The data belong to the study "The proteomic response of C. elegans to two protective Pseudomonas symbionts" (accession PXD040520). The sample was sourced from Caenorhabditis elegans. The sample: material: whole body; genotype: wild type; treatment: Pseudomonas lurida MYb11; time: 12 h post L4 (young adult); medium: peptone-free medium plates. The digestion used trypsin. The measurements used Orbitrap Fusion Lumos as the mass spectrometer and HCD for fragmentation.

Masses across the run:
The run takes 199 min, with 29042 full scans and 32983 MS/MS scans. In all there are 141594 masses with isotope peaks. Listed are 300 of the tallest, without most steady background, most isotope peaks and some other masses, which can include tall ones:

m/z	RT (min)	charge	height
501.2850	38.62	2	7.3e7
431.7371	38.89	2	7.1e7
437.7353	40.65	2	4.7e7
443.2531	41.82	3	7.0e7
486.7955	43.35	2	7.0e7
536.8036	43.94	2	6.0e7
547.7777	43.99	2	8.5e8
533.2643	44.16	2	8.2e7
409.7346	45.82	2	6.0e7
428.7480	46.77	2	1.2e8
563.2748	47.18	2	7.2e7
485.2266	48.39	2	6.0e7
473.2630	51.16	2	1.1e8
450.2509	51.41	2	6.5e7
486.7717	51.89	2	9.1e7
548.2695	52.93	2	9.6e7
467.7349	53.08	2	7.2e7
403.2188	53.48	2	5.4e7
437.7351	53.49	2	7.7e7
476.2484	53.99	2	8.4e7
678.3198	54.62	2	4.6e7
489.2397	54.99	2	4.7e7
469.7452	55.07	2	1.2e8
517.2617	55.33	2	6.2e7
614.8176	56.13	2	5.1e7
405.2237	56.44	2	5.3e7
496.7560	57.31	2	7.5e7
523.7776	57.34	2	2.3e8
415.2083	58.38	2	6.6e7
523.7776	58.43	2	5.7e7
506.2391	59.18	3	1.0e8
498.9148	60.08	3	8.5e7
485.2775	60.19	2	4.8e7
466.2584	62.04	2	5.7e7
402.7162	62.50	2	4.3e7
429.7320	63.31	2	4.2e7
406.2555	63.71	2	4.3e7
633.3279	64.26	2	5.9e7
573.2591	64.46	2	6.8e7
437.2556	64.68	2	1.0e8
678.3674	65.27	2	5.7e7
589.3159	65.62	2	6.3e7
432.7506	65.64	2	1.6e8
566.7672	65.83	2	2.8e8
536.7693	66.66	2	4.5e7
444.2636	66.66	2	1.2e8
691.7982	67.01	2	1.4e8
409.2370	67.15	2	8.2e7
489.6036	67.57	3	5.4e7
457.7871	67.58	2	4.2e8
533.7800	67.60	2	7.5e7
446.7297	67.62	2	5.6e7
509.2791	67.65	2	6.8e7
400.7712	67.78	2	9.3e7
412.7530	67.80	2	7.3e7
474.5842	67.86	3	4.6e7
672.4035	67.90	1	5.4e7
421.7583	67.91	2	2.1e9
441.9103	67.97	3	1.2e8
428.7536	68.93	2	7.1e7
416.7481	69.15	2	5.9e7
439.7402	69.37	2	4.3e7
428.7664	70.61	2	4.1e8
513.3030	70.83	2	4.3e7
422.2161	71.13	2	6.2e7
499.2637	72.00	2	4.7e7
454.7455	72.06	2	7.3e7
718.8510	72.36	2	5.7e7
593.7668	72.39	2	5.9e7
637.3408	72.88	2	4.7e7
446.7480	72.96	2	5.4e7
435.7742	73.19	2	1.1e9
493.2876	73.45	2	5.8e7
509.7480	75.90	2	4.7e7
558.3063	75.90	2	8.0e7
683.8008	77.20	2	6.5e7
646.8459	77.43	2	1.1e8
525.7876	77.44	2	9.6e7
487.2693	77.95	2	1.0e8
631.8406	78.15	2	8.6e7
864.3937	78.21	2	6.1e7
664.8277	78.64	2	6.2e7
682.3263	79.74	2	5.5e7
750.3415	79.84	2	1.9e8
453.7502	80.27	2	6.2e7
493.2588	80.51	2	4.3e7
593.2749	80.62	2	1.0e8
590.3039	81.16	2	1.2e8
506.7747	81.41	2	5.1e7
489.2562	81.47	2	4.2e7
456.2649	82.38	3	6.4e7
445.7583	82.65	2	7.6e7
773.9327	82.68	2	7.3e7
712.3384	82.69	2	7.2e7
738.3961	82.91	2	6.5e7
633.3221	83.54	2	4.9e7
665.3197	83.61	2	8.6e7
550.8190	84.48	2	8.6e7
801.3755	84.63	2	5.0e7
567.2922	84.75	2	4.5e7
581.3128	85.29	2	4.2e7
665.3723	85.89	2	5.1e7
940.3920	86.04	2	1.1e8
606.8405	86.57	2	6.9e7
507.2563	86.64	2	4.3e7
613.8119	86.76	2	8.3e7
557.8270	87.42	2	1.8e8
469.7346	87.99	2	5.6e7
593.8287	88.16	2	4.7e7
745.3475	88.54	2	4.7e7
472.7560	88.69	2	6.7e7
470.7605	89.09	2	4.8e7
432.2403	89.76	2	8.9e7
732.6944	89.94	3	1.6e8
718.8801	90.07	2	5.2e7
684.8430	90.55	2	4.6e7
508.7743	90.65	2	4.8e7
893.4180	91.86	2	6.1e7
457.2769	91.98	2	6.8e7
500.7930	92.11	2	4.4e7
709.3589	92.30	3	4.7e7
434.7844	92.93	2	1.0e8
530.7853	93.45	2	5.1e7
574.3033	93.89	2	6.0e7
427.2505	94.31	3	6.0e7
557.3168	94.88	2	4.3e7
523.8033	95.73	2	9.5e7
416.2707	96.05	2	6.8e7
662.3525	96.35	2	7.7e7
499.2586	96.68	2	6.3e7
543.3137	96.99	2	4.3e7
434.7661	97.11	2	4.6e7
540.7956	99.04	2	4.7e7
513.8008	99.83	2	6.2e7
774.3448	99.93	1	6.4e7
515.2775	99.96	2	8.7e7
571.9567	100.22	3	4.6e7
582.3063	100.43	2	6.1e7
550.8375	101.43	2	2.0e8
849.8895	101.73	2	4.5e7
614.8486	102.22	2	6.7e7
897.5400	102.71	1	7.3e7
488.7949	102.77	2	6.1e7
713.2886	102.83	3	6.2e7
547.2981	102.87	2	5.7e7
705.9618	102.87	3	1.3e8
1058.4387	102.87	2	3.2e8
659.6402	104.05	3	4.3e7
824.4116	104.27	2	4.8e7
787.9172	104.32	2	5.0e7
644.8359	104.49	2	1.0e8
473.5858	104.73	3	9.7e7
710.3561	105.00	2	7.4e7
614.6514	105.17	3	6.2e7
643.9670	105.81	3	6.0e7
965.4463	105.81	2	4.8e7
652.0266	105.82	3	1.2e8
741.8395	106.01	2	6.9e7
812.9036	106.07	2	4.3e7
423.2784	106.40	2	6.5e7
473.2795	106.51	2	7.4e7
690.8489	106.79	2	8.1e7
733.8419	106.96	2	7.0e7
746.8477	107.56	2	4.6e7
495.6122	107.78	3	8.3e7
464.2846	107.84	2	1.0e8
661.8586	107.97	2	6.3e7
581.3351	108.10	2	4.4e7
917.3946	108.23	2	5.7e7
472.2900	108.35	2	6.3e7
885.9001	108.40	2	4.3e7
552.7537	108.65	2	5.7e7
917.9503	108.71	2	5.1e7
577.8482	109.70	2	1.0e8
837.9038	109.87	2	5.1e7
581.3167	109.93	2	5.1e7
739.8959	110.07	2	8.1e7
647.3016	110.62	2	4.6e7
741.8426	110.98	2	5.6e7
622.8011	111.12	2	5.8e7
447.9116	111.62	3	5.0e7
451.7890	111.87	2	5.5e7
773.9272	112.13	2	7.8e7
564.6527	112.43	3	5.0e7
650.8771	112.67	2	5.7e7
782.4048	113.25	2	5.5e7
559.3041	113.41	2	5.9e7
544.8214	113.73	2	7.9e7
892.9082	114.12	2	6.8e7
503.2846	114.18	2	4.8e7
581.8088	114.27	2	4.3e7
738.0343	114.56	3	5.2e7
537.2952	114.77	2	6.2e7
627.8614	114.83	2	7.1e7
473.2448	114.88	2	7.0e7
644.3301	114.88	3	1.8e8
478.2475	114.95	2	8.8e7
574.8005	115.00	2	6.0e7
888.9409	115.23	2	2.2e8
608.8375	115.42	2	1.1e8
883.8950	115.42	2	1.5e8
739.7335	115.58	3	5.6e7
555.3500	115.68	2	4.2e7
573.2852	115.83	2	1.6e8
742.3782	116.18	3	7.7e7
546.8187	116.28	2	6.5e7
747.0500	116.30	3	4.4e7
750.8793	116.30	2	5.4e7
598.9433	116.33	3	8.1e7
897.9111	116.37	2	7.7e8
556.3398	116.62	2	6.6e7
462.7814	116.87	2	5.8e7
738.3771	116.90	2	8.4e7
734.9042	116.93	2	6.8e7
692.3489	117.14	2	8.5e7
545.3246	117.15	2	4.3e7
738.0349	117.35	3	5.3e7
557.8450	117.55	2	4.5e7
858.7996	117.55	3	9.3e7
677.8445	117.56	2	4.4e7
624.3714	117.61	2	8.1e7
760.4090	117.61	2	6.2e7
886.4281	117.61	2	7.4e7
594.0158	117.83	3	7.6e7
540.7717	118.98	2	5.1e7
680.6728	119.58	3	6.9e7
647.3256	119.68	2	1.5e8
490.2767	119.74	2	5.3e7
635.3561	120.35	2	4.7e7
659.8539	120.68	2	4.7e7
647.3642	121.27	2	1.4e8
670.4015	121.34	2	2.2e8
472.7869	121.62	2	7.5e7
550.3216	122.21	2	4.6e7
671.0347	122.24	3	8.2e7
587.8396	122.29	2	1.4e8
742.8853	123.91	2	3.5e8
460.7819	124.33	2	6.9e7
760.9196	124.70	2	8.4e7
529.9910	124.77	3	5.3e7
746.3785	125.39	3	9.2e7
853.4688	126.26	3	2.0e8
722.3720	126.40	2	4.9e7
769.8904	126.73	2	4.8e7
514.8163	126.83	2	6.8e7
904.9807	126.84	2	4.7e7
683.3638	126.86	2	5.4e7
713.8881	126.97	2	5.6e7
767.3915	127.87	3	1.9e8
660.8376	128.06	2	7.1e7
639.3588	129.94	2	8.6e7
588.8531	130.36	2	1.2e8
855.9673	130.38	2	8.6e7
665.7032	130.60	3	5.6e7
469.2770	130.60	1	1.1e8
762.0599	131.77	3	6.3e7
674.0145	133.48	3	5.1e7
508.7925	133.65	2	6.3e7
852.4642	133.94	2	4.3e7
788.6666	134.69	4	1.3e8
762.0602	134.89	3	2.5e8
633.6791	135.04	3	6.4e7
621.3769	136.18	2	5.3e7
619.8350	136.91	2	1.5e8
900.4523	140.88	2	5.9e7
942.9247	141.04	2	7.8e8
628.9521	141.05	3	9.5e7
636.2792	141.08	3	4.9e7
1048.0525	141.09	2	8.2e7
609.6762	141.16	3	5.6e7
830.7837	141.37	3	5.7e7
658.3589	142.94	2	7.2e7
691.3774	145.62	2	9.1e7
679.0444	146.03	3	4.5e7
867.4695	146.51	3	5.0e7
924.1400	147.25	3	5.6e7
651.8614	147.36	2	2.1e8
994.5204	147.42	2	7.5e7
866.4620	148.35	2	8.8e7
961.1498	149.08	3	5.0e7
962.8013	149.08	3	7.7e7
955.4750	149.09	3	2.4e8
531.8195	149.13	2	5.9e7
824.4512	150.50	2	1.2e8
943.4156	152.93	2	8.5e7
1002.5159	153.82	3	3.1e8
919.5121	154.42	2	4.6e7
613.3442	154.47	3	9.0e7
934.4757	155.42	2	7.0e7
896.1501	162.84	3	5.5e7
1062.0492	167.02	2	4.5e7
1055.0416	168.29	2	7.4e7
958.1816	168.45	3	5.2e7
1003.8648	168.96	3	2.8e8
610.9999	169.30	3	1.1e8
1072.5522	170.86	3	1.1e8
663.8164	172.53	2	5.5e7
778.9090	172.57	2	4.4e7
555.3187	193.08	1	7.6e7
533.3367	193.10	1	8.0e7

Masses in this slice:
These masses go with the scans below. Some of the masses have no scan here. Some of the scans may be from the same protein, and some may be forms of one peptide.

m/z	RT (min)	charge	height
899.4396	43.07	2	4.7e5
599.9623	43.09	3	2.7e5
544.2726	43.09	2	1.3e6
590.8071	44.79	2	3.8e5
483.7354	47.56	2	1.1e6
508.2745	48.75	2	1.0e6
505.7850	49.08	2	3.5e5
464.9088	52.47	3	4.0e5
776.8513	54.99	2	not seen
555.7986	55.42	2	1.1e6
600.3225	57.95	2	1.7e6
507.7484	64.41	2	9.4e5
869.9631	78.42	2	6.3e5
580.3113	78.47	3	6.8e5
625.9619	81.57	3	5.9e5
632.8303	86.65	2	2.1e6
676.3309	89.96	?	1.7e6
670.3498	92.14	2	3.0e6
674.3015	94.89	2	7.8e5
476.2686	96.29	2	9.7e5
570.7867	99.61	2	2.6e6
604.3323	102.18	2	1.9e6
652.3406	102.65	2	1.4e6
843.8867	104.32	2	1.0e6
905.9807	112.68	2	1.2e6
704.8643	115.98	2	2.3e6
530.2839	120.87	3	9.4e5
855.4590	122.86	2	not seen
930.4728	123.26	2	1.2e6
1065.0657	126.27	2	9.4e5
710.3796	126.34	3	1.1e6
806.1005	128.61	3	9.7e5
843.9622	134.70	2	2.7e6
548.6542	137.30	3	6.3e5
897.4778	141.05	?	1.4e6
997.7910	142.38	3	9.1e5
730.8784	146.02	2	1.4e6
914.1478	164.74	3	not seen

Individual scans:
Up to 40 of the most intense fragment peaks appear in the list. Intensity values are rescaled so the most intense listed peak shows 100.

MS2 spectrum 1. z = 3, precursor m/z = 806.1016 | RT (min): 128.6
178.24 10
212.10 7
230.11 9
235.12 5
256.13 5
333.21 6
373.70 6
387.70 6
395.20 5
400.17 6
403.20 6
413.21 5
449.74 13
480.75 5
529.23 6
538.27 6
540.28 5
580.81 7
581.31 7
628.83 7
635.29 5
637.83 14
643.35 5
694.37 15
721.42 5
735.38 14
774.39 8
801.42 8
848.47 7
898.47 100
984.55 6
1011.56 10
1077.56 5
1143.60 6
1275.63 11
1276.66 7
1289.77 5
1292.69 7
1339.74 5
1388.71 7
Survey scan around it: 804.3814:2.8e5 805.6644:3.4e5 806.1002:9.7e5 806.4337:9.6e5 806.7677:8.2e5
Peaks accounted for: 212.10 = b2-18; 230.11 = b2; 235.12 = PH internal; 256.13 = PGT internal; 333.21 = y3; 387.70 = b7-18^2; 403.20 = PGTF internal; 413.21 = b4-17; 449.74 = y8^2; 480.75 = b9-18^2; 540.28 = b5-18; 580.81 = b11-18^2; 581.31 = b11-17^2; 637.83 = b12-18^2; 643.35 = y5; 694.37 = b13-18^2; 774.39 = b7-18; 801.42 = y7; 898.47 = y8; 1011.56 = y9; 1275.63 = b12-17; 1292.69 = b12; 1339.74 = y12
Top hit: QTVTQPHVSVTNLLPGTFYSVK (0.90)
From: Fibronectin type-III domain-containing protein (let-805, Q9UB28)

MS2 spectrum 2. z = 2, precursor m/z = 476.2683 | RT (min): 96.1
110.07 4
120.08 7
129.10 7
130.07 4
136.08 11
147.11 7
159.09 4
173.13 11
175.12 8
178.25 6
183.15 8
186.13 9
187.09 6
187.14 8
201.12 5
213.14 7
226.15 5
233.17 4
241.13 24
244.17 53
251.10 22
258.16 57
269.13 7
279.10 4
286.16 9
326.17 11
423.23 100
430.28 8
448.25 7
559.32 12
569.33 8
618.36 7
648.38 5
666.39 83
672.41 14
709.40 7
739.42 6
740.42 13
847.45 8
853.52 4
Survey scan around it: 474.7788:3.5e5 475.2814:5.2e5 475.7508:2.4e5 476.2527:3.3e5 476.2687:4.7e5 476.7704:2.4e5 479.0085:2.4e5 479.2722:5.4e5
Peaks accounted for: 129.10 = y1-18; 147.11 = y1; 159.09 = imm W; 226.15 = y2-18; 244.17 = y2; 258.16 = a2; 286.16 = b2; 326.17 = PID internal; 423.23 = PPID internal; 569.33 = y5; 648.38 = y6-18; 666.39 = y6
Top hit: WVPPIDPK (0.75); else other (0.25)
From: Fibronectin type-III domain-containing protein (let-805, Q9UB28), if the peptide is right

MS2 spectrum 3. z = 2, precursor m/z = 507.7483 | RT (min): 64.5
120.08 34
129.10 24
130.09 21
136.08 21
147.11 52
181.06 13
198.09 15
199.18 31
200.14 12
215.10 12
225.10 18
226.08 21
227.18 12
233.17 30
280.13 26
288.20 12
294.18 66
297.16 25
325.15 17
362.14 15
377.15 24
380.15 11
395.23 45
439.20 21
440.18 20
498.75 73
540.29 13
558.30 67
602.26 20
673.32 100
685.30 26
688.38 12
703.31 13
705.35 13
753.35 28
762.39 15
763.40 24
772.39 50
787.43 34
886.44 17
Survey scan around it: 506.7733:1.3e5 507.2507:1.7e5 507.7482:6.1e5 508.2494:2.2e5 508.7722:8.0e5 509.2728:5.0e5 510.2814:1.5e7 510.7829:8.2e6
Peaks accounted for: 120.08 = imm F; 129.10 = y1-18; 130.09 = y1-17; 136.08 = imm Y; 147.11 = y1; 215.10 = VD internal; 225.10 = b2-18; 226.08 = b2-17; 294.18 = y2; 325.15 = b3-17; 362.14 = DYT-18 internal; 380.15 = DYT internal; 395.23 = y3; 439.20 = b4-18; 440.18 = b4-17; 498.75 = parent-18^2; 540.29 = y4-18; 558.30 = y4; 602.26 = b5-18; 673.32 = y5; 703.31 = b6-18; 772.39 = y6; 886.44 = y7
Top hit: QNVDYTFK (0.99)
From: Fibronectin type-III domain-containing protein (let-805, Q9UB28)

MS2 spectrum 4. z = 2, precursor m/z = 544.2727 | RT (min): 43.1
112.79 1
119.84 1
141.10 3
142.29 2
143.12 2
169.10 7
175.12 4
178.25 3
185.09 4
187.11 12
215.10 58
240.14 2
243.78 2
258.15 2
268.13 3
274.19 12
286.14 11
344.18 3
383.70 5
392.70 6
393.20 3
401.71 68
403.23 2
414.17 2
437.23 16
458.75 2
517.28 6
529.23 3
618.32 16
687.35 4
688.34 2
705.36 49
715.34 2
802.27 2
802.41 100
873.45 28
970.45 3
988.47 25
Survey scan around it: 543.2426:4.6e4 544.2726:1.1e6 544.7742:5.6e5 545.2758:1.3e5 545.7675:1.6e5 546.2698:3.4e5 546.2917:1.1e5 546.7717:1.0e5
Peaks accounted for: 141.10 = AP-28 internal; 169.10 = AP internal; 175.12 = y1; 185.09 = PS internal; 187.11 = a2; 215.10 = b2; 258.15 = a3; 268.13 = b3-18; 274.19 = y2; 286.14 = b3; 344.18 = y6-18^2; 392.70 = y7-18^2; 393.20 = y7-17^2; 401.71 = y7^2; 403.23 = y3; 437.23 = y8^2; 517.28 = y4; 529.23 = PSTNE internal; 618.32 = y5; 687.35 = y6-18; 705.36 = y6; 802.41 = y7; 873.45 = y8; 988.47 = y9
Top hit: VDAPSTNEVR (0.99)
From: Fibronectin type-III domain-containing protein (let-805, Q9UB28)

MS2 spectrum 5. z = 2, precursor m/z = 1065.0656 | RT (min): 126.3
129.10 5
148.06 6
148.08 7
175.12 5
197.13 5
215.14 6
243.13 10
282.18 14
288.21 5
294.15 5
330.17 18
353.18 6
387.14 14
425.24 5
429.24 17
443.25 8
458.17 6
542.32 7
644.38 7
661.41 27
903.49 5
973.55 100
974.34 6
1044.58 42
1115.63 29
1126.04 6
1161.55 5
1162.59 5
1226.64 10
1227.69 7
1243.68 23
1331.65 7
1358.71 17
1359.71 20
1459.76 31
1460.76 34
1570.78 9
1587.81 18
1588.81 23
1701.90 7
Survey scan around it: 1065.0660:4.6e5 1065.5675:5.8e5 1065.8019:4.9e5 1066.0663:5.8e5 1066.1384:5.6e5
Peaks accounted for: 175.12 = y1; 215.14 = LE-28 internal; 243.13 = LE internal; 282.18 = b3-18; 288.21 = y2; 330.17 = SLE internal; 429.24 = b4; 443.25 = SLEI internal; 542.32 = b5; 644.38 = y5-17; 661.41 = y5; 973.55 = y9; 1044.58 = y10; 1115.63 = y11; 1226.64 = y12-17; 1243.68 = y12; 1358.71 = y13; 1359.71 = y13 isotope; 1459.76 = y14; 1460.76 = y14 isotope; 1570.78 = y15-17; 1587.81 = y15; 1588.81 = y15 isotope
Top hit: VSLEIQTDQAAPSGAPLYLR (0.99)
From: Fibronectin type-III domain-containing protein (let-805, Q9UB28)

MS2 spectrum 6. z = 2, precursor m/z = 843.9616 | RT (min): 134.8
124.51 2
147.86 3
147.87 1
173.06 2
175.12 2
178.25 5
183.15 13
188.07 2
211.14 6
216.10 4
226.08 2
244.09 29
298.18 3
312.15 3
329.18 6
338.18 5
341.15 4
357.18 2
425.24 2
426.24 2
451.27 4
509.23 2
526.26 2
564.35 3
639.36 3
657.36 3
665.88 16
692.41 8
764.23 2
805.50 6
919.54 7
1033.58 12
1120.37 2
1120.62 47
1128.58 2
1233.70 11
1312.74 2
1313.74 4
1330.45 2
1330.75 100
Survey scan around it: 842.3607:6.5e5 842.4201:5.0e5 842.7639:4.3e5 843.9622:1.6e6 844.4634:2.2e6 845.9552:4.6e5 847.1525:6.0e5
Peaks accounted for: 173.06 = b2; 175.12 = y1; 183.15 = LP-28 internal; 211.14 = LP internal; 216.10 = a3; 226.08 = b3-18; 244.09 = b3; 298.18 = PIS internal; 329.18 = a4; 338.18 = y2; 357.18 = b4; 451.27 = y3; 526.26 = PISNN internal; 564.35 = y4; 657.36 = y11-17^2; 665.88 = y11^2; 692.41 = y5; 805.50 = y6; 919.54 = y7; 1033.58 = y8; 1120.62 = y9; 1233.70 = y10; 1312.74 = y11-18; 1313.74 = y11-17; 1330.75 = y11
Top hit: GDALPISNNIQLLYR (0.99)
From: Fibronectin type-III domain-containing protein (let-805, Q9UB28)

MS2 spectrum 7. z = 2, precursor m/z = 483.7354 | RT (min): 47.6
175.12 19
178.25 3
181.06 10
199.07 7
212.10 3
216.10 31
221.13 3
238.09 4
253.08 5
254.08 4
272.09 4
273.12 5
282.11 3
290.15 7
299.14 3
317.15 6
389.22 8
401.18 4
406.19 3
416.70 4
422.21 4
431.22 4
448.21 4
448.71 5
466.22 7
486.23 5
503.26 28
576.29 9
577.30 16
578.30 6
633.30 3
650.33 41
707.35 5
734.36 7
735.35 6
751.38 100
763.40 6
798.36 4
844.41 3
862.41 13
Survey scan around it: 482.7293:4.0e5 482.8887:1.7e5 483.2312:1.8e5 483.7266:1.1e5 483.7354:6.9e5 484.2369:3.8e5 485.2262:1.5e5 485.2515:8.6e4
Peaks accounted for: 175.12 = y1; 199.07 = b2-17; 216.10 = b2; 273.12 = y2-17; 290.15 = y2; 299.14 = b3-18; 317.15 = b3; 389.22 = y3; 431.22 = y7-18^2; 486.23 = y4-17; 503.26 = y4; 633.30 = y5-17; 650.33 = y5; 751.38 = y6; 862.41 = y7-17
Top hit: SQTFNVDR (0.99)
From: Fibronectin type-III domain-containing protein (let-805, Q9UB28)

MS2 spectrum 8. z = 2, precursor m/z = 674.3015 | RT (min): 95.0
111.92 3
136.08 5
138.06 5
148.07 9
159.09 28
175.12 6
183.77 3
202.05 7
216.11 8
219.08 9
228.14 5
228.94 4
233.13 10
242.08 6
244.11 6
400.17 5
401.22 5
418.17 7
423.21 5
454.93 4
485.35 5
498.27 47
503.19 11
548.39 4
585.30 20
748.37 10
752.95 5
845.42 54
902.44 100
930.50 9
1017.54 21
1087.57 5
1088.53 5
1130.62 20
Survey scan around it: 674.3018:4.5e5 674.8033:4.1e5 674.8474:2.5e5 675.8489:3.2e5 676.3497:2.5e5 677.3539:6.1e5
Peaks accounted for: 136.08 = imm Y; 159.09 = imm W; 175.12 = y1; 216.11 = GW-28 internal; 242.08 = b3-18; 244.11 = GW internal; 401.22 = y3; 423.21 = y7^2; 498.27 = y4; 503.19 = b5; 585.30 = y5; 748.37 = y6; 845.42 = y7; 902.44 = y8; 1088.53 = y9
Top hit: DSGWGPYSPPER (0.99)
From: Fibronectin type-III domain-containing protein (let-805, Q9UB28)

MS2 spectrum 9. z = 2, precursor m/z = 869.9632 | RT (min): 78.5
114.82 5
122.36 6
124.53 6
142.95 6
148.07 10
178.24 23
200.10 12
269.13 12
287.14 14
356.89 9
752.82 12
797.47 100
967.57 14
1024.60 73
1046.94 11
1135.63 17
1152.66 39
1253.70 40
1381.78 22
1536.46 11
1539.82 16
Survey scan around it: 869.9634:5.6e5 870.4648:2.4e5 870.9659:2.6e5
Peaks accounted for: 200.10 = b2; 269.13 = b3-18; 287.14 = b3; 797.47 = y8; 967.57 = y10; 1024.60 = y11; 1135.63 = y12-17; 1152.66 = y12; 1253.70 = y13; 1381.78 = y14; 1539.82 = y16
Top hit: AQSAQTQGVAPGAVANLR (0.90)
From: Fibronectin type-III domain-containing protein (let-805, Q9UB28)

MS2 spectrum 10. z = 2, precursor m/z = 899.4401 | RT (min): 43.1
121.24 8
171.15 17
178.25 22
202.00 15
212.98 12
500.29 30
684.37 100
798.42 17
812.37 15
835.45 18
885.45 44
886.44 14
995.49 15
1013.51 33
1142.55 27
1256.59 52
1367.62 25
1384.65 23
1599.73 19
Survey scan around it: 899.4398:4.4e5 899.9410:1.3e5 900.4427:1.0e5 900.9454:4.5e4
Peaks accounted for: 171.15 = a2; 500.29 = y4; 684.37 = y6; 798.42 = y7; 885.45 = y8; 1013.51 = y9; 1142.55 = y10; 1256.59 = y11; 1367.62 = y12-17; 1384.65 = y12
Top hit: VVSQQNEQSNPSPEVR (0.99)
From: Fibronectin type-III domain-containing protein (let-805, Q9UB28)

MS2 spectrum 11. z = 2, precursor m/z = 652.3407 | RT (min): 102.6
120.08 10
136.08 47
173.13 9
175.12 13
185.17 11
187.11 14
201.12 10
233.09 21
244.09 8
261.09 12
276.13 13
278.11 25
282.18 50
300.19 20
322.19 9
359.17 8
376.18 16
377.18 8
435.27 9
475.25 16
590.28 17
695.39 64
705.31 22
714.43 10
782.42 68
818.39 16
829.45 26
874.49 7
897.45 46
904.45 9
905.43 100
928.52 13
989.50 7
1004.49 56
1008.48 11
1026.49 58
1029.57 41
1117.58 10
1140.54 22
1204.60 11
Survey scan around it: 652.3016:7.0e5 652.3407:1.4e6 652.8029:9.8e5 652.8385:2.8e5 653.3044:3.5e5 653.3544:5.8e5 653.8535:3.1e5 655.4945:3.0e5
Peaks accounted for: 187.11 = b2; 282.18 = b3-18; 300.19 = b3; 376.18 = y3; 475.25 = y4; 590.28 = y5; 705.31 = y6; 818.39 = y7; 905.43 = y8; 1004.49 = y9; 1117.58 = y10; 1140.54 = b11-17; 1204.60 = y11
Top hit: VSIVSLDDVNDK (0.99)
From: Fibronectin type-III domain-containing protein (let-805, Q9UB28)
Likely interfering peptide: YNEDSPYLFR/2 at m/z 652.30, with 175.12 = y1; 278.11 = b2; 322.19 = y2; 435.27 = y3; 695.39 = y5; 782.42 = y6; 897.45 = y7; 1026.49 = y8

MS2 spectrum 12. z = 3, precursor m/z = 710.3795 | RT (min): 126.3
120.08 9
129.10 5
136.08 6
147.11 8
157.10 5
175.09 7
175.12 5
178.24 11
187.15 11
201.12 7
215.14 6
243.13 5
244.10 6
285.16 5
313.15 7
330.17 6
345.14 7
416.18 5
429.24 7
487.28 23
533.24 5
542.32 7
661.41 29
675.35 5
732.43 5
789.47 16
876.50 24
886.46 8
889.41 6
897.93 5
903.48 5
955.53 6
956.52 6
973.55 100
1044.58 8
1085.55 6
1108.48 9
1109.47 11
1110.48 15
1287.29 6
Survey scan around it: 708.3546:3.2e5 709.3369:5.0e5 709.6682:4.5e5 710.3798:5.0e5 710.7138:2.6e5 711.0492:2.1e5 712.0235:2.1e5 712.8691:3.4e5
The same neutral mass as scan 5, in a different charge state and at about the same time. The peaks in common include scan 5's b4, b5, y1, y5, y9 and y10.
Peaks accounted for: 136.08 = imm Y; 175.12 = y1; 201.12 = SL internal; 215.14 = LE-28 internal; 243.13 = LE internal; 244.10 = DQ internal; 313.15 = APSG internal; 330.17 = SLE internal; 345.14 = QTD internal; 416.18 = TDQA internal; 429.24 = b4; 487.28 = y9^2; 542.32 = b5; 661.41 = y5; 732.43 = y6; 789.47 = y7; 876.50 = y8; 886.46 = b8; 955.53 = y9-18; 956.52 = y9-17; 973.55 = y9; 1044.58 = y10; 1085.55 = b10
Top hit: VSLEIQTDQAAPSGAPLYLR (0.99)
From: Fibronectin type-III domain-containing protein (let-805, Q9UB28)

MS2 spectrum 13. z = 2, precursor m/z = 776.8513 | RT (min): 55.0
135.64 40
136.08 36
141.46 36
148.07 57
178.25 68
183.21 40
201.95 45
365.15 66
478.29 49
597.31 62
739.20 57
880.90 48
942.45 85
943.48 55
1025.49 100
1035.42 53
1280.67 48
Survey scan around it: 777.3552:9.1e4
Peaks accounted for: 136.08 = imm Y; 365.15 = b3; 942.45 = y9; 1025.49 = y10-64
Top hit: NSYVM(ox)YTSAQSSAK (0.40); else other (0.60)
From: Fibronectin type-III domain-containing protein (let-805, Q9UB28), if the peptide is right

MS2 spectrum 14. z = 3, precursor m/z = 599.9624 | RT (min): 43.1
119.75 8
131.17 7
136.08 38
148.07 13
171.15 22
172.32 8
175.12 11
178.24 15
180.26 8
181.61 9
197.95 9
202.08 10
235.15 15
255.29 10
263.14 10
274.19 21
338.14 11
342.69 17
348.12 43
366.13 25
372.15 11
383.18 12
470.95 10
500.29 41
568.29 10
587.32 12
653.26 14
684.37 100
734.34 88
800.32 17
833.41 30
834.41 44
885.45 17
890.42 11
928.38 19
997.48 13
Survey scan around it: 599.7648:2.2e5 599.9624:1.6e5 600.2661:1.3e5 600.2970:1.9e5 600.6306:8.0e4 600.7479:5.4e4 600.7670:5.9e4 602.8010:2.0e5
The same neutral mass as scan 10, in a different charge state and at about the same time. Recurring here: that scan's y4, y6 and y8.
Peaks accounted for: 171.15 = a2; 175.12 = y1; 274.19 = y2; 342.69 = y6^2; 500.29 = y4; 587.32 = y5; 684.37 = y6; 885.45 = y8
Top hit: VVSQQNEQSNPSPEVR (0.90)
From: Fibronectin type-III domain-containing protein (let-805, Q9UB28)

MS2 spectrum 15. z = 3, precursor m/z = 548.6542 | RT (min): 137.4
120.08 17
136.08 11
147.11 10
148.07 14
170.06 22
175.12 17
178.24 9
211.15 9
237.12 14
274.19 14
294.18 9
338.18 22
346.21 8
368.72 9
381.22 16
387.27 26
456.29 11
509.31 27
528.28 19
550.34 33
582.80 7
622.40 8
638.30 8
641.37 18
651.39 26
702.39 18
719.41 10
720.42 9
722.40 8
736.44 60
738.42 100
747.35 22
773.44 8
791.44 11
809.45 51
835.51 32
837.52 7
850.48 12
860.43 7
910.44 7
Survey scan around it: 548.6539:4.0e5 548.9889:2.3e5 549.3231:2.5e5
Peaks accounted for: 136.08 = imm Y; 175.12 = y1; 211.15 = b2; 274.19 = y2; 387.27 = y3; 509.31 = b5; 550.34 = y4; 622.40 = b6; 651.39 = y5; 719.41 = b7-17; 736.44 = b7; 738.42 = y6; 791.44 = y7-18; 809.45 = y7; 835.51 = b8
Top hit: LPLGQLNVASTYLVR (0.99)
From: Fibronectin type-III domain-containing protein (let-805, Q9UB28)

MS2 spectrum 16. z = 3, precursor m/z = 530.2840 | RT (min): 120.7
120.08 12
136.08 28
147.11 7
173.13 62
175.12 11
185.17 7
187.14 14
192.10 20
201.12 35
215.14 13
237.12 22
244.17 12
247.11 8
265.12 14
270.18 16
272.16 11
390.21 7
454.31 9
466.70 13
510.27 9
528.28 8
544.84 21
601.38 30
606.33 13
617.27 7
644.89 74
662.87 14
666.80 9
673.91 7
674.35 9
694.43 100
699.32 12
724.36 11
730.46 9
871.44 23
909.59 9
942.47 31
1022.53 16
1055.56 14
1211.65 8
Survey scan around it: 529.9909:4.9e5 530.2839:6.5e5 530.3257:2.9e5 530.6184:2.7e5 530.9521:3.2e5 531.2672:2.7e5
Peaks accounted for: 120.08 = imm F; 136.08 = imm Y; 147.11 = y1; 237.12 = a2; 244.17 = y2; 247.11 = b2-18; 265.12 = b2; 270.18 = IGV internal; 272.16 = TIG internal; 510.27 = y4; 528.28 = y9^2; 606.33 = y11^2; 662.87 = y12^2; 724.36 = y6; 871.44 = y7; 942.47 = y8; 1055.56 = y9; 1211.65 = y11
Top hit: YTIGVIAFVDHEPK (0.99)
From: Fibronectin type-III domain-containing protein (let-805, Q9UB28)

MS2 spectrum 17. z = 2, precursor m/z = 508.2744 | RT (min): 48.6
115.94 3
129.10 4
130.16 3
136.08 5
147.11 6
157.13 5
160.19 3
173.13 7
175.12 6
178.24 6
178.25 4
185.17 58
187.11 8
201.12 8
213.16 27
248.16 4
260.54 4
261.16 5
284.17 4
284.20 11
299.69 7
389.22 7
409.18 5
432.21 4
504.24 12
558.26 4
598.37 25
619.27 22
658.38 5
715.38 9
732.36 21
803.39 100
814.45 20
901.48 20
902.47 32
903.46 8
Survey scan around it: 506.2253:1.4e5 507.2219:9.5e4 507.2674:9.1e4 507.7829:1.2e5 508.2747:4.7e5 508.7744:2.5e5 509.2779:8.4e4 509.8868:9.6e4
Peaks accounted for: 129.10 = y1-18; 147.11 = y1; 185.17 = a2; 213.16 = b2; 261.16 = y2; 284.20 = b3; 389.22 = y3; 504.24 = y4; 619.27 = y5; 732.36 = y6; 803.39 = y7; 902.47 = y8
Top hit: IVAIDDQNK (0.99)
From: Fibronectin type-III domain-containing protein (let-805, Q9UB28)

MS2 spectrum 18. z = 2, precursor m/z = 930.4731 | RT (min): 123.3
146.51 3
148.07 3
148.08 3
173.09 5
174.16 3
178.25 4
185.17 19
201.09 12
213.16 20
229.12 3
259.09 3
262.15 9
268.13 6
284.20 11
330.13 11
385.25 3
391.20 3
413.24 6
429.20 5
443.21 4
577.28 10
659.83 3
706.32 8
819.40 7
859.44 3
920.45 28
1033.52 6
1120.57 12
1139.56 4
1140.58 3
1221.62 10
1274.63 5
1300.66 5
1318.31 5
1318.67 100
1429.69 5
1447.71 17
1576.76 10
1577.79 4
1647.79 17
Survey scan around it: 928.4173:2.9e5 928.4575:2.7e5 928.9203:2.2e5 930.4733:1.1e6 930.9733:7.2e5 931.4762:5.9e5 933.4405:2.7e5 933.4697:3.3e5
Peaks accounted for: 173.09 = AE-28 internal; 185.17 = a2; 201.09 = AE internal; 213.16 = b2; 259.09 = EE internal; 262.15 = y2; 284.20 = b3; 330.13 = AEE internal; 385.25 = a4; 391.20 = y3; 413.24 = b4; 443.21 = IAEE internal; 577.28 = y4; 659.83 = y11^2; 706.32 = y5; 819.40 = y6; 920.45 = y7; 1120.57 = y9; 1221.62 = y10; 1300.66 = y11-18; 1318.67 = y11; 1429.69 = y12-18; 1447.71 = y12; 1576.76 = y13; 1647.79 = y14
Top hit: VIAEEPTSITIEWESR (0.99)
From: Fibronectin type-III domain-containing protein (let-805, Q9UB28)

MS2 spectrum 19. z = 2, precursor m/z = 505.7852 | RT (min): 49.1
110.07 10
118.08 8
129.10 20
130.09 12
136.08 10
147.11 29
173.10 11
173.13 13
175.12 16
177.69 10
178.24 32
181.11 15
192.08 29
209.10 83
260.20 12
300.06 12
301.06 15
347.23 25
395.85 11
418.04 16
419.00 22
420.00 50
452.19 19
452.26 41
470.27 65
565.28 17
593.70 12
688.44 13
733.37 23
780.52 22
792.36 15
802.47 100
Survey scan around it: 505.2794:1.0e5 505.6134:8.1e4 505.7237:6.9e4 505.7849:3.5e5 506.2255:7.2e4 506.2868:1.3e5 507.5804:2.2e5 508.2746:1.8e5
Peaks accounted for: 110.07 = imm H; 129.10 = y1-18; 130.09 = y1-17; 147.11 = y1; 181.11 = a2; 209.10 = b2; 260.20 = y2; 347.23 = y3; 452.19 = b4; 470.27 = y8^2; 565.28 = b5; 688.44 = y6; 733.37 = b7-18; 802.47 = y7
Top hit: AHNEIVSIK (0.99)
From: Fibronectin type-III domain-containing protein (let-805, Q9UB28)

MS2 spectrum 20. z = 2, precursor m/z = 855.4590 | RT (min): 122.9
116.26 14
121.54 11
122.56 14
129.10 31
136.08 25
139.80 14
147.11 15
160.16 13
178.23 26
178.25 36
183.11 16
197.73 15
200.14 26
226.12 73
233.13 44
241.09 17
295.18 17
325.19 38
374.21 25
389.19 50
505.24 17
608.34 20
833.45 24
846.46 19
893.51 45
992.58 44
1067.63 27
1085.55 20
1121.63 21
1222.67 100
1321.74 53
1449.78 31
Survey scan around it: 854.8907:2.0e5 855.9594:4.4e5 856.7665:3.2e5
Peaks accounted for: 129.10 = y1-18; 136.08 = imm Y; 147.11 = y1; 226.12 = PQ internal; 233.13 = a2; 325.19 = PQV internal; 389.19 = b3; 846.46 = parent-18^2; 893.51 = y8; 992.58 = y9; 1121.63 = y10; 1222.67 = y11; 1321.74 = y12; 1449.78 = y13
Top hit: YPQVTEVAQYSLAIK (0.99)
From: Fibronectin type-III domain-containing protein (let-805, Q9UB28)

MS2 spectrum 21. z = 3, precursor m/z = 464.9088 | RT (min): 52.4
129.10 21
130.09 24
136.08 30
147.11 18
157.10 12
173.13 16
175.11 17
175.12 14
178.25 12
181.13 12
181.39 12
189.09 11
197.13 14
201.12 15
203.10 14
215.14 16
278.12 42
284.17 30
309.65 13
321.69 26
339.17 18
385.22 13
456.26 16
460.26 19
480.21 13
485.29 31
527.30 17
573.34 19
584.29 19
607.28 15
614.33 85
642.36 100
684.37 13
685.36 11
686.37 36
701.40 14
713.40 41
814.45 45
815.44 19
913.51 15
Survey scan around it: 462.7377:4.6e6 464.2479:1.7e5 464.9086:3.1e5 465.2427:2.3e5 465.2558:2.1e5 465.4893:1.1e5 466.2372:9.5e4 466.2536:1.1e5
Peaks accounted for: 129.10 = y1-18; 130.09 = y1-17; 136.08 = imm Y; 147.11 = y1; 173.13 = VT-28 internal; 175.11 = a2; 201.12 = VT internal; 203.10 = b2; 278.12 = YN internal; 284.17 = y2; 385.22 = y3; 456.26 = y4; 480.21 = b4; 527.30 = y5; 614.33 = y6; 713.40 = y7; 814.45 = y8; 913.51 = y9
Top hit: TTYNVTVSAATHK (0.99)
From: Fibronectin type-III domain-containing protein (let-805, Q9UB28)

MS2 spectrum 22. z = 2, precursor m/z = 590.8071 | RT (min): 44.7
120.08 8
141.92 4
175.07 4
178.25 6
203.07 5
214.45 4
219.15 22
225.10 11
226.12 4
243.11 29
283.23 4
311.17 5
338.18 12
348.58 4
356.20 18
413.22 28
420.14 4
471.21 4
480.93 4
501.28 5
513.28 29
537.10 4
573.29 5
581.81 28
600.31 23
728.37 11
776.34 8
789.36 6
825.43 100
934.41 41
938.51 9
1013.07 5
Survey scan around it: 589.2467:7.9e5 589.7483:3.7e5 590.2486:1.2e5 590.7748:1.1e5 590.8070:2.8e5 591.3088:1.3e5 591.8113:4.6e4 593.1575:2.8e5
Peaks accounted for: 225.10 = b2-18; 226.12 = PQ internal; 243.11 = b2; 338.18 = b3-18; 356.20 = b3; 413.22 = y8^2; 513.28 = y5; 581.81 = parent-18^2; 600.31 = y6; 728.37 = y7; 825.43 = y8; 938.51 = y9
Top hit: QNLPQSPPGSR (0.99)
From: Fibronectin type-III domain-containing protein (let-805, Q9UB28)

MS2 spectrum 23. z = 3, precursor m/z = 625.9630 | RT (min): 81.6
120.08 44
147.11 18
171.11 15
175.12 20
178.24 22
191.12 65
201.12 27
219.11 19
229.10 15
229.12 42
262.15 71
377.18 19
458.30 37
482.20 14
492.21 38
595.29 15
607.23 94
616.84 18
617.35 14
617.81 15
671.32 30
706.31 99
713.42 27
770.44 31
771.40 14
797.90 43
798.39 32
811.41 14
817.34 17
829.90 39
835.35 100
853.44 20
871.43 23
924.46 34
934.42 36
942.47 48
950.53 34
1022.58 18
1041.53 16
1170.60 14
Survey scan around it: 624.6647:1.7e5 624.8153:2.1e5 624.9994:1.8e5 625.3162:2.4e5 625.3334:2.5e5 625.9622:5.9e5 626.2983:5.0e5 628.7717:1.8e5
Peaks accounted for: 171.11 = AV internal; 175.12 = y1; 201.12 = VT internal; 229.12 = EV internal; 262.15 = y2; 377.18 = y3; 492.21 = y4; 607.23 = y5; 671.32 = b5; 706.31 = y6; 817.34 = y7-18; 835.35 = y7; 871.43 = b7; 924.46 = b8-18; 934.42 = y8; 942.47 = b8; 1041.53 = b9; 1170.60 = b10
Top hit: LQHYEVTAVEVDDDSR (0.99)
From: Fibronectin type-III domain-containing protein (let-805, Q9UB28)

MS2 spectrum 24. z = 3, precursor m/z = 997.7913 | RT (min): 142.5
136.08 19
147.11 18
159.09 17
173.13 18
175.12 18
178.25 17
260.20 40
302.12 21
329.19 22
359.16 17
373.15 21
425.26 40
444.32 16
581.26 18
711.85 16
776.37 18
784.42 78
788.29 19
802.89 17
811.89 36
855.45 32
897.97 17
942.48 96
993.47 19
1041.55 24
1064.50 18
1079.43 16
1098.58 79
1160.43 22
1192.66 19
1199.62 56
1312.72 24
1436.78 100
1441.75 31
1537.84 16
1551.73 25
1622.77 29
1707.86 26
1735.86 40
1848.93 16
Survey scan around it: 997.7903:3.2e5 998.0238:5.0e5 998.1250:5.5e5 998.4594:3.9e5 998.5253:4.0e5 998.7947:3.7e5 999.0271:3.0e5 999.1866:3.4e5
Peaks accounted for: 136.08 = imm Y; 159.09 = imm W; 175.12 = y1; 302.12 = b2; 359.16 = SVGD internal; 373.15 = b3; 425.26 = y3; 784.42 = y6; 855.45 = y7; 942.48 = y8; 1041.55 = y9; 1098.58 = y10; 1160.43 = b11; 1199.62 = y11; 1312.72 = y12; 1441.75 = y13
Top hit: WDAPDC(cam)GSVGDYQVELTGVSAPFDIHR (0.99)
From: Fibronectin type-III domain-containing protein (let-805, Q9UB28)

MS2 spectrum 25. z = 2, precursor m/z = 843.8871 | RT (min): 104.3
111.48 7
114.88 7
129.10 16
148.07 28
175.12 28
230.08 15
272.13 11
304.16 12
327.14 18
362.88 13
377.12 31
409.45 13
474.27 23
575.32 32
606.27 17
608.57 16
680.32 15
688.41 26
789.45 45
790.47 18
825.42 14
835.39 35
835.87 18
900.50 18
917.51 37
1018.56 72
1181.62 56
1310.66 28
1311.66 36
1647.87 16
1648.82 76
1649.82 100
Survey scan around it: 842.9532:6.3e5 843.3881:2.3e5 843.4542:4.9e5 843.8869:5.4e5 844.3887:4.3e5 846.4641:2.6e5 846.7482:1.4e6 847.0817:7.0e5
Peaks accounted for: 175.12 = y1; 230.08 = b2; 304.16 = y2; 377.12 = b3; 474.27 = y4; 575.32 = y5; 688.41 = y6; 789.45 = y7; 835.39 = parent-17^2; 917.51 = y8; 1018.56 = y9; 1181.62 = y10; 1310.66 = y11; 1311.66 = y11 isotope
Top hit: DNM(ox)EYTQTLTGLER (0.99)
From: Fibronectin type-III domain-containing protein (let-805, Q9UB28)

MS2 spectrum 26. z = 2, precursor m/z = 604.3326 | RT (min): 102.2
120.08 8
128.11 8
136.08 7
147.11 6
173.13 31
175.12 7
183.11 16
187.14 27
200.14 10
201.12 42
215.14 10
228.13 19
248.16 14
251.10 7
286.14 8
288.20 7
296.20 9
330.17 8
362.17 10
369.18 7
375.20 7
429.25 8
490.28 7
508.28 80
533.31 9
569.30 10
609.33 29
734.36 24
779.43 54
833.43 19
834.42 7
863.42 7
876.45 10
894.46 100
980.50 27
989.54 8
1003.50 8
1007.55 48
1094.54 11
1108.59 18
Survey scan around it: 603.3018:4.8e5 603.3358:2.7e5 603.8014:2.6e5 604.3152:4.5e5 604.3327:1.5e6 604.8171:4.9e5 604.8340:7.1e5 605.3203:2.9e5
Peaks accounted for: 136.08 = imm Y; 147.11 = y1; 173.13 = a2; 183.11 = b2-18; 187.14 = TI-28 internal; 201.12 = b2; 215.14 = TI internal; 248.16 = y2; 286.14 = IDG internal; 296.20 = b3-18; 330.17 = TID internal; 362.17 = TPY internal; 508.28 = y4; 609.33 = y5; 779.43 = y7; 876.45 = y8-18; 894.46 = y8; 989.54 = y9-18; 1007.55 = y9; 1108.59 = y10
Top hit: VTIDGLTPYTK (0.99)
From: Fibronectin type-III domain-containing protein (let-805, Q9UB28)
Likely interfering peptide: INFVEDEITK/2 at m/z 604.31, with 228.13 = b2; 375.20 = b3; 734.36 = y6; 833.43 = y7; 980.50 = y8; 1094.54 = y9

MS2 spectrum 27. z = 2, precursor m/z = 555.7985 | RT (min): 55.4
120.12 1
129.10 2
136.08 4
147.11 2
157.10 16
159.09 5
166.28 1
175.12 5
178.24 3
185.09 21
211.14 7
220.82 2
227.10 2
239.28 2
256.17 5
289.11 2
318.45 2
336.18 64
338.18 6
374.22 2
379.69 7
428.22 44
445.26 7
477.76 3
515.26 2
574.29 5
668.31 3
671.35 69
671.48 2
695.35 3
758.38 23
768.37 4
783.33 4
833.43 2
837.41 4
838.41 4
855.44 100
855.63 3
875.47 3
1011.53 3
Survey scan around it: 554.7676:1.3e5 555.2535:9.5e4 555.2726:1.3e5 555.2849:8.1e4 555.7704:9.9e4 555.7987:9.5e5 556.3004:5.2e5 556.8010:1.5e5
Peaks accounted for: 129.10 = a2; 157.10 = b2; 175.12 = y1; 185.09 = PS internal; 227.10 = PE internal; 256.17 = b3; 336.18 = y6^2; 374.22 = y3; 379.69 = y7^2; 428.22 = y8^2; 445.26 = y4; 477.76 = y9^2; 574.29 = y5; 671.35 = y6; 758.38 = y7; 838.41 = y8-17; 855.44 = y8; 1011.53 = y10
Top hit: VGVPSPEAQAR (0.99)
From: Fibronectin type-III domain-containing protein (let-805, Q9UB28)

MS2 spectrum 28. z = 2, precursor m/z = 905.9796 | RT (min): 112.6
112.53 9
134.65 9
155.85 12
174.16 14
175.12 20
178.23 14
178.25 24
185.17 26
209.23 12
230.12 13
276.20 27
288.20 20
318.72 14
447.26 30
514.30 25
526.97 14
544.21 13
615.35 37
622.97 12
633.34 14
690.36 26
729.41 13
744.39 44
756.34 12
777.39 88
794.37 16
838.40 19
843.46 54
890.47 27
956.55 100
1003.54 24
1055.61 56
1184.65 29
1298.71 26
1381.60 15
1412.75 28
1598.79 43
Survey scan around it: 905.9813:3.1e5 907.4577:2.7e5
Peaks accounted for: 175.12 = y1; 185.17 = a2; 288.20 = y2; 514.30 = y4; 615.35 = y5; 744.39 = y6; 756.34 = b7; 838.40 = b8-17; 843.46 = y7; 956.55 = y8; 1055.61 = y9; 1184.65 = y10; 1298.71 = y11; 1412.75 = y12; 1598.79 = y14
Top hit: VIGENNEVLVETPEIR (0.99)
From: Fibronectin type-III domain-containing protein (let-805, Q9UB28)

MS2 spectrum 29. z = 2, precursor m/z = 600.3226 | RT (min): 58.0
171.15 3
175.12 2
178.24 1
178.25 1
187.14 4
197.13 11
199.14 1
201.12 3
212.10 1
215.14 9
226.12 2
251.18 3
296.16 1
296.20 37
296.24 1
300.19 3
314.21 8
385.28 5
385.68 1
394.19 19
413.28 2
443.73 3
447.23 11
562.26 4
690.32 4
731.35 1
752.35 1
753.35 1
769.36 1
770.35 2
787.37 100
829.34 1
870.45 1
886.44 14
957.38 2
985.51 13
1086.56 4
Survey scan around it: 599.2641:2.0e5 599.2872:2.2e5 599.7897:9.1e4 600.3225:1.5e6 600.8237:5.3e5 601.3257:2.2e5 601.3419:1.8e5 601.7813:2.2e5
Peaks accounted for: 171.15 = VV-28 internal; 175.12 = y1; 187.14 = a2; 197.13 = b2-18; 199.14 = VV internal; 201.12 = TV internal; 215.14 = b2; 226.12 = PQ internal; 296.20 = b3-18; 300.19 = TVV internal; 314.21 = b3; 385.28 = a4; 385.68 = y7-17^2; 394.19 = y7^2; 413.28 = b4; 443.73 = y8^2; 447.23 = y4; 562.26 = y5; 690.32 = y6; 769.36 = y7-18; 770.35 = y7-17; 787.37 = y7; 886.44 = y8; 985.51 = y9; 1086.56 = y10
Top hit: ITVVPQDGSQR (0.99)
From: Fibronectin type-III domain-containing protein (let-805, Q9UB28)

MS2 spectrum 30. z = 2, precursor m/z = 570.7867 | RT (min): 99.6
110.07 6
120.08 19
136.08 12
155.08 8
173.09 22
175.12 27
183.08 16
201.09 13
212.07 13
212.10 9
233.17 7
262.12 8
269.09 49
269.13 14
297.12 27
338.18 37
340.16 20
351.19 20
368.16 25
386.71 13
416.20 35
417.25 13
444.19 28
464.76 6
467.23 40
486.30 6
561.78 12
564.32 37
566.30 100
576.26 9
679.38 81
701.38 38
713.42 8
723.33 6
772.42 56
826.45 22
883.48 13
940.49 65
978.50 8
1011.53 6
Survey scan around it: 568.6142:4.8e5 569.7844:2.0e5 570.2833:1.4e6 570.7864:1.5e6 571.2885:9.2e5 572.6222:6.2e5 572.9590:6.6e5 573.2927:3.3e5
Peaks accounted for: 120.08 = imm F; 136.08 = imm Y; 173.09 = a2; 175.12 = y1; 183.08 = b2-18; 201.09 = b2; 262.12 = GGF internal; 297.12 = b4-18; 338.18 = y2; 417.25 = GFIV internal; 444.19 = b5-18; 467.23 = y3; 561.78 = parent-18^2; 566.30 = y4; 679.38 = y5; 826.45 = y6; 883.48 = y7; 940.49 = y8; 1011.53 = y9
Top hit: EAGGFIVEYR (0.99)
From: Fibronectin type-III domain-containing protein (let-805, Q9UB28)

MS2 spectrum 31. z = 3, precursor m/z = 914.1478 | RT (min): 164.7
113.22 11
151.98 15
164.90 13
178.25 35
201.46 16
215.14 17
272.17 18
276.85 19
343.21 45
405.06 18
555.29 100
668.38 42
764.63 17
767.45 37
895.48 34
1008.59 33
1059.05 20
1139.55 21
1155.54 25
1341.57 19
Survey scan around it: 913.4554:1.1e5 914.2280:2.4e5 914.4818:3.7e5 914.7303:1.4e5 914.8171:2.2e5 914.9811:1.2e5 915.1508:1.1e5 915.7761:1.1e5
Peaks accounted for: 215.14 = a2; 272.17 = y2; 343.21 = y3; 555.29 = y5; 668.38 = y6; 767.45 = y7; 1008.59 = y9
Top hit: IEGGSYGPWSSLVIANTLQVLPDAPR (0.90)
From: Fibronectin type-III domain-containing protein (let-805, Q9UB28)

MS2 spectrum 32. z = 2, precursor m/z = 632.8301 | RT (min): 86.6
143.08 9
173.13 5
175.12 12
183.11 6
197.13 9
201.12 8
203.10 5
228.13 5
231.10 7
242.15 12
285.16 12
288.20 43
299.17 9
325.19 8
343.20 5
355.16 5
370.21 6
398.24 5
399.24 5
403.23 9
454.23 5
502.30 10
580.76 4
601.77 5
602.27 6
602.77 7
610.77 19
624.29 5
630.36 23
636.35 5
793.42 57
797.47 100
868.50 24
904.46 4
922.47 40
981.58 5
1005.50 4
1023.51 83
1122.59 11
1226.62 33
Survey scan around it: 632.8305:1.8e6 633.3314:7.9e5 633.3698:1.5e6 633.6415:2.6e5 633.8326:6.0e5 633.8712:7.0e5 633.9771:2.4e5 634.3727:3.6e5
Peaks accounted for: 143.08 = b2; 173.13 = VT-28 internal; 175.12 = y1; 183.11 = VT-18 internal; 201.12 = VT internal; 203.10 = TE-28 internal; 228.13 = QV internal; 231.10 = TE internal; 242.15 = b3; 288.20 = y2; 325.19 = b4-18; 343.20 = b4; 403.23 = y3; 454.23 = b5-18; 502.30 = y4; 630.36 = y5; 793.42 = y6; 904.46 = y7-18; 922.47 = y7; 1005.50 = y8-18; 1023.51 = y8; 1122.59 = y9
Top hit: AAVTEYQVDIR (0.99)
From: Fibronectin type-III domain-containing protein (let-805, Q9UB28)
Likely interfering peptide: VANLAPGQVLQR/2 at m/z 633.37, with 285.16 = b3; 398.24 = b4; 797.47 = y7; 868.50 = y8; 981.58 = y9

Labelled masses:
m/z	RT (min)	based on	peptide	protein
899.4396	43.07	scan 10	VVSQQNEQSNPSPEVR	let-805
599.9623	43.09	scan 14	VVSQQNEQSNPSPEVR	let-805
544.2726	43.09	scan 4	VDAPSTNEVR	let-805
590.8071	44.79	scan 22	QNLPQSPPGSR	let-805
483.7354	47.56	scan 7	SQTFNVDR	let-805
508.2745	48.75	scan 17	IVAIDDQNK	let-805
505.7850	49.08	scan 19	AHNEIVSIK	let-805
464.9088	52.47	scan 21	TTYNVTVSAATHK	let-805
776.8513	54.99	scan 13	NSYVM(ox)YTSAQSSAK (only a guess)	let-805, if the peptide is right
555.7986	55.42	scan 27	VGVPSPEAQAR	let-805
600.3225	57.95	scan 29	ITVVPQDGSQR	let-805
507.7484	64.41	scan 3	QNVDYTFK	let-805
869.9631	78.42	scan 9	AQSAQTQGVAPGAVANLR	let-805
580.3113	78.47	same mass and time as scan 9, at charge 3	AQSAQTQGVAPGAVANLR	let-805
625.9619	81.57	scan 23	LQHYEVTAVEVDDDSR	let-805
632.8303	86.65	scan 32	AAVTEYQVDIR	let-805
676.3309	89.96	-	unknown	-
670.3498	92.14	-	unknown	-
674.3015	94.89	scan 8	DSGWGPYSPPER	let-805
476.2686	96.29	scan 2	WVPPIDPK (uncertain)	let-805, if the peptide is right
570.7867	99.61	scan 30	EAGGFIVEYR	let-805
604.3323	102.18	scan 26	VTIDGLTPYTK	let-805
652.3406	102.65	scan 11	VSIVSLDDVNDK	let-805
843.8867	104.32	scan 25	DNM(ox)EYTQTLTGLER	let-805
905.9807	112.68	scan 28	VIGENNEVLVETPEIR	let-805
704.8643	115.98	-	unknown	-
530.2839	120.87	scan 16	YTIGVIAFVDHEPK	let-805
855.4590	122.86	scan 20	YPQVTEVAQYSLAIK	let-805
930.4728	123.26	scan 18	VIAEEPTSITIEWESR	let-805
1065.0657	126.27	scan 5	VSLEIQTDQAAPSGAPLYLR	let-805
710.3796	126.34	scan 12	VSLEIQTDQAAPSGAPLYLR	let-805
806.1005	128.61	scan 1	QTVTQPHVSVTNLLPGTFYSVK	let-805
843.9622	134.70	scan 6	GDALPISNNIQLLYR	let-805
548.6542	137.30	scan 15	LPLGQLNVASTYLVR	let-805
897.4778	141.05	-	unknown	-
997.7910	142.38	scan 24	WDAPDC(cam)GSVGDYQVELTGVSAPFDIHR	let-805
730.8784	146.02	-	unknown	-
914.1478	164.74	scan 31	IEGGSYGPWSSLVIANTLQVLPDAPR	let-805

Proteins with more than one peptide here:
- Scans 1, 3, 4, 5, 6, 7, 8, 9, 10, 11, 12, 14, 15, 16, 17, 18, 19, 20, 21, 22, 23, 24, 25, 26, 27, 28, 29, 30, 31 and 32: 28 peptides of Fibronectin type-III domain-containing protein (let-805, Q9UB28). These scans cover residues 111-135, 146-209, 233-247, 264-279, 304-317, 407-415, 503-510, 703-713, 738-752, 957-970, 1288-1305, 1387-1406, 1564-1574, 1599-1610, 1652-1670, 1684-1696, 1722-1737, 1740-1749, 1790-1805, 1822-1831, 2076-2086, 2203-2228, 2259-2270 and 2409-2419 of its 4450 residues. Scans 2 and 13 may belong here too.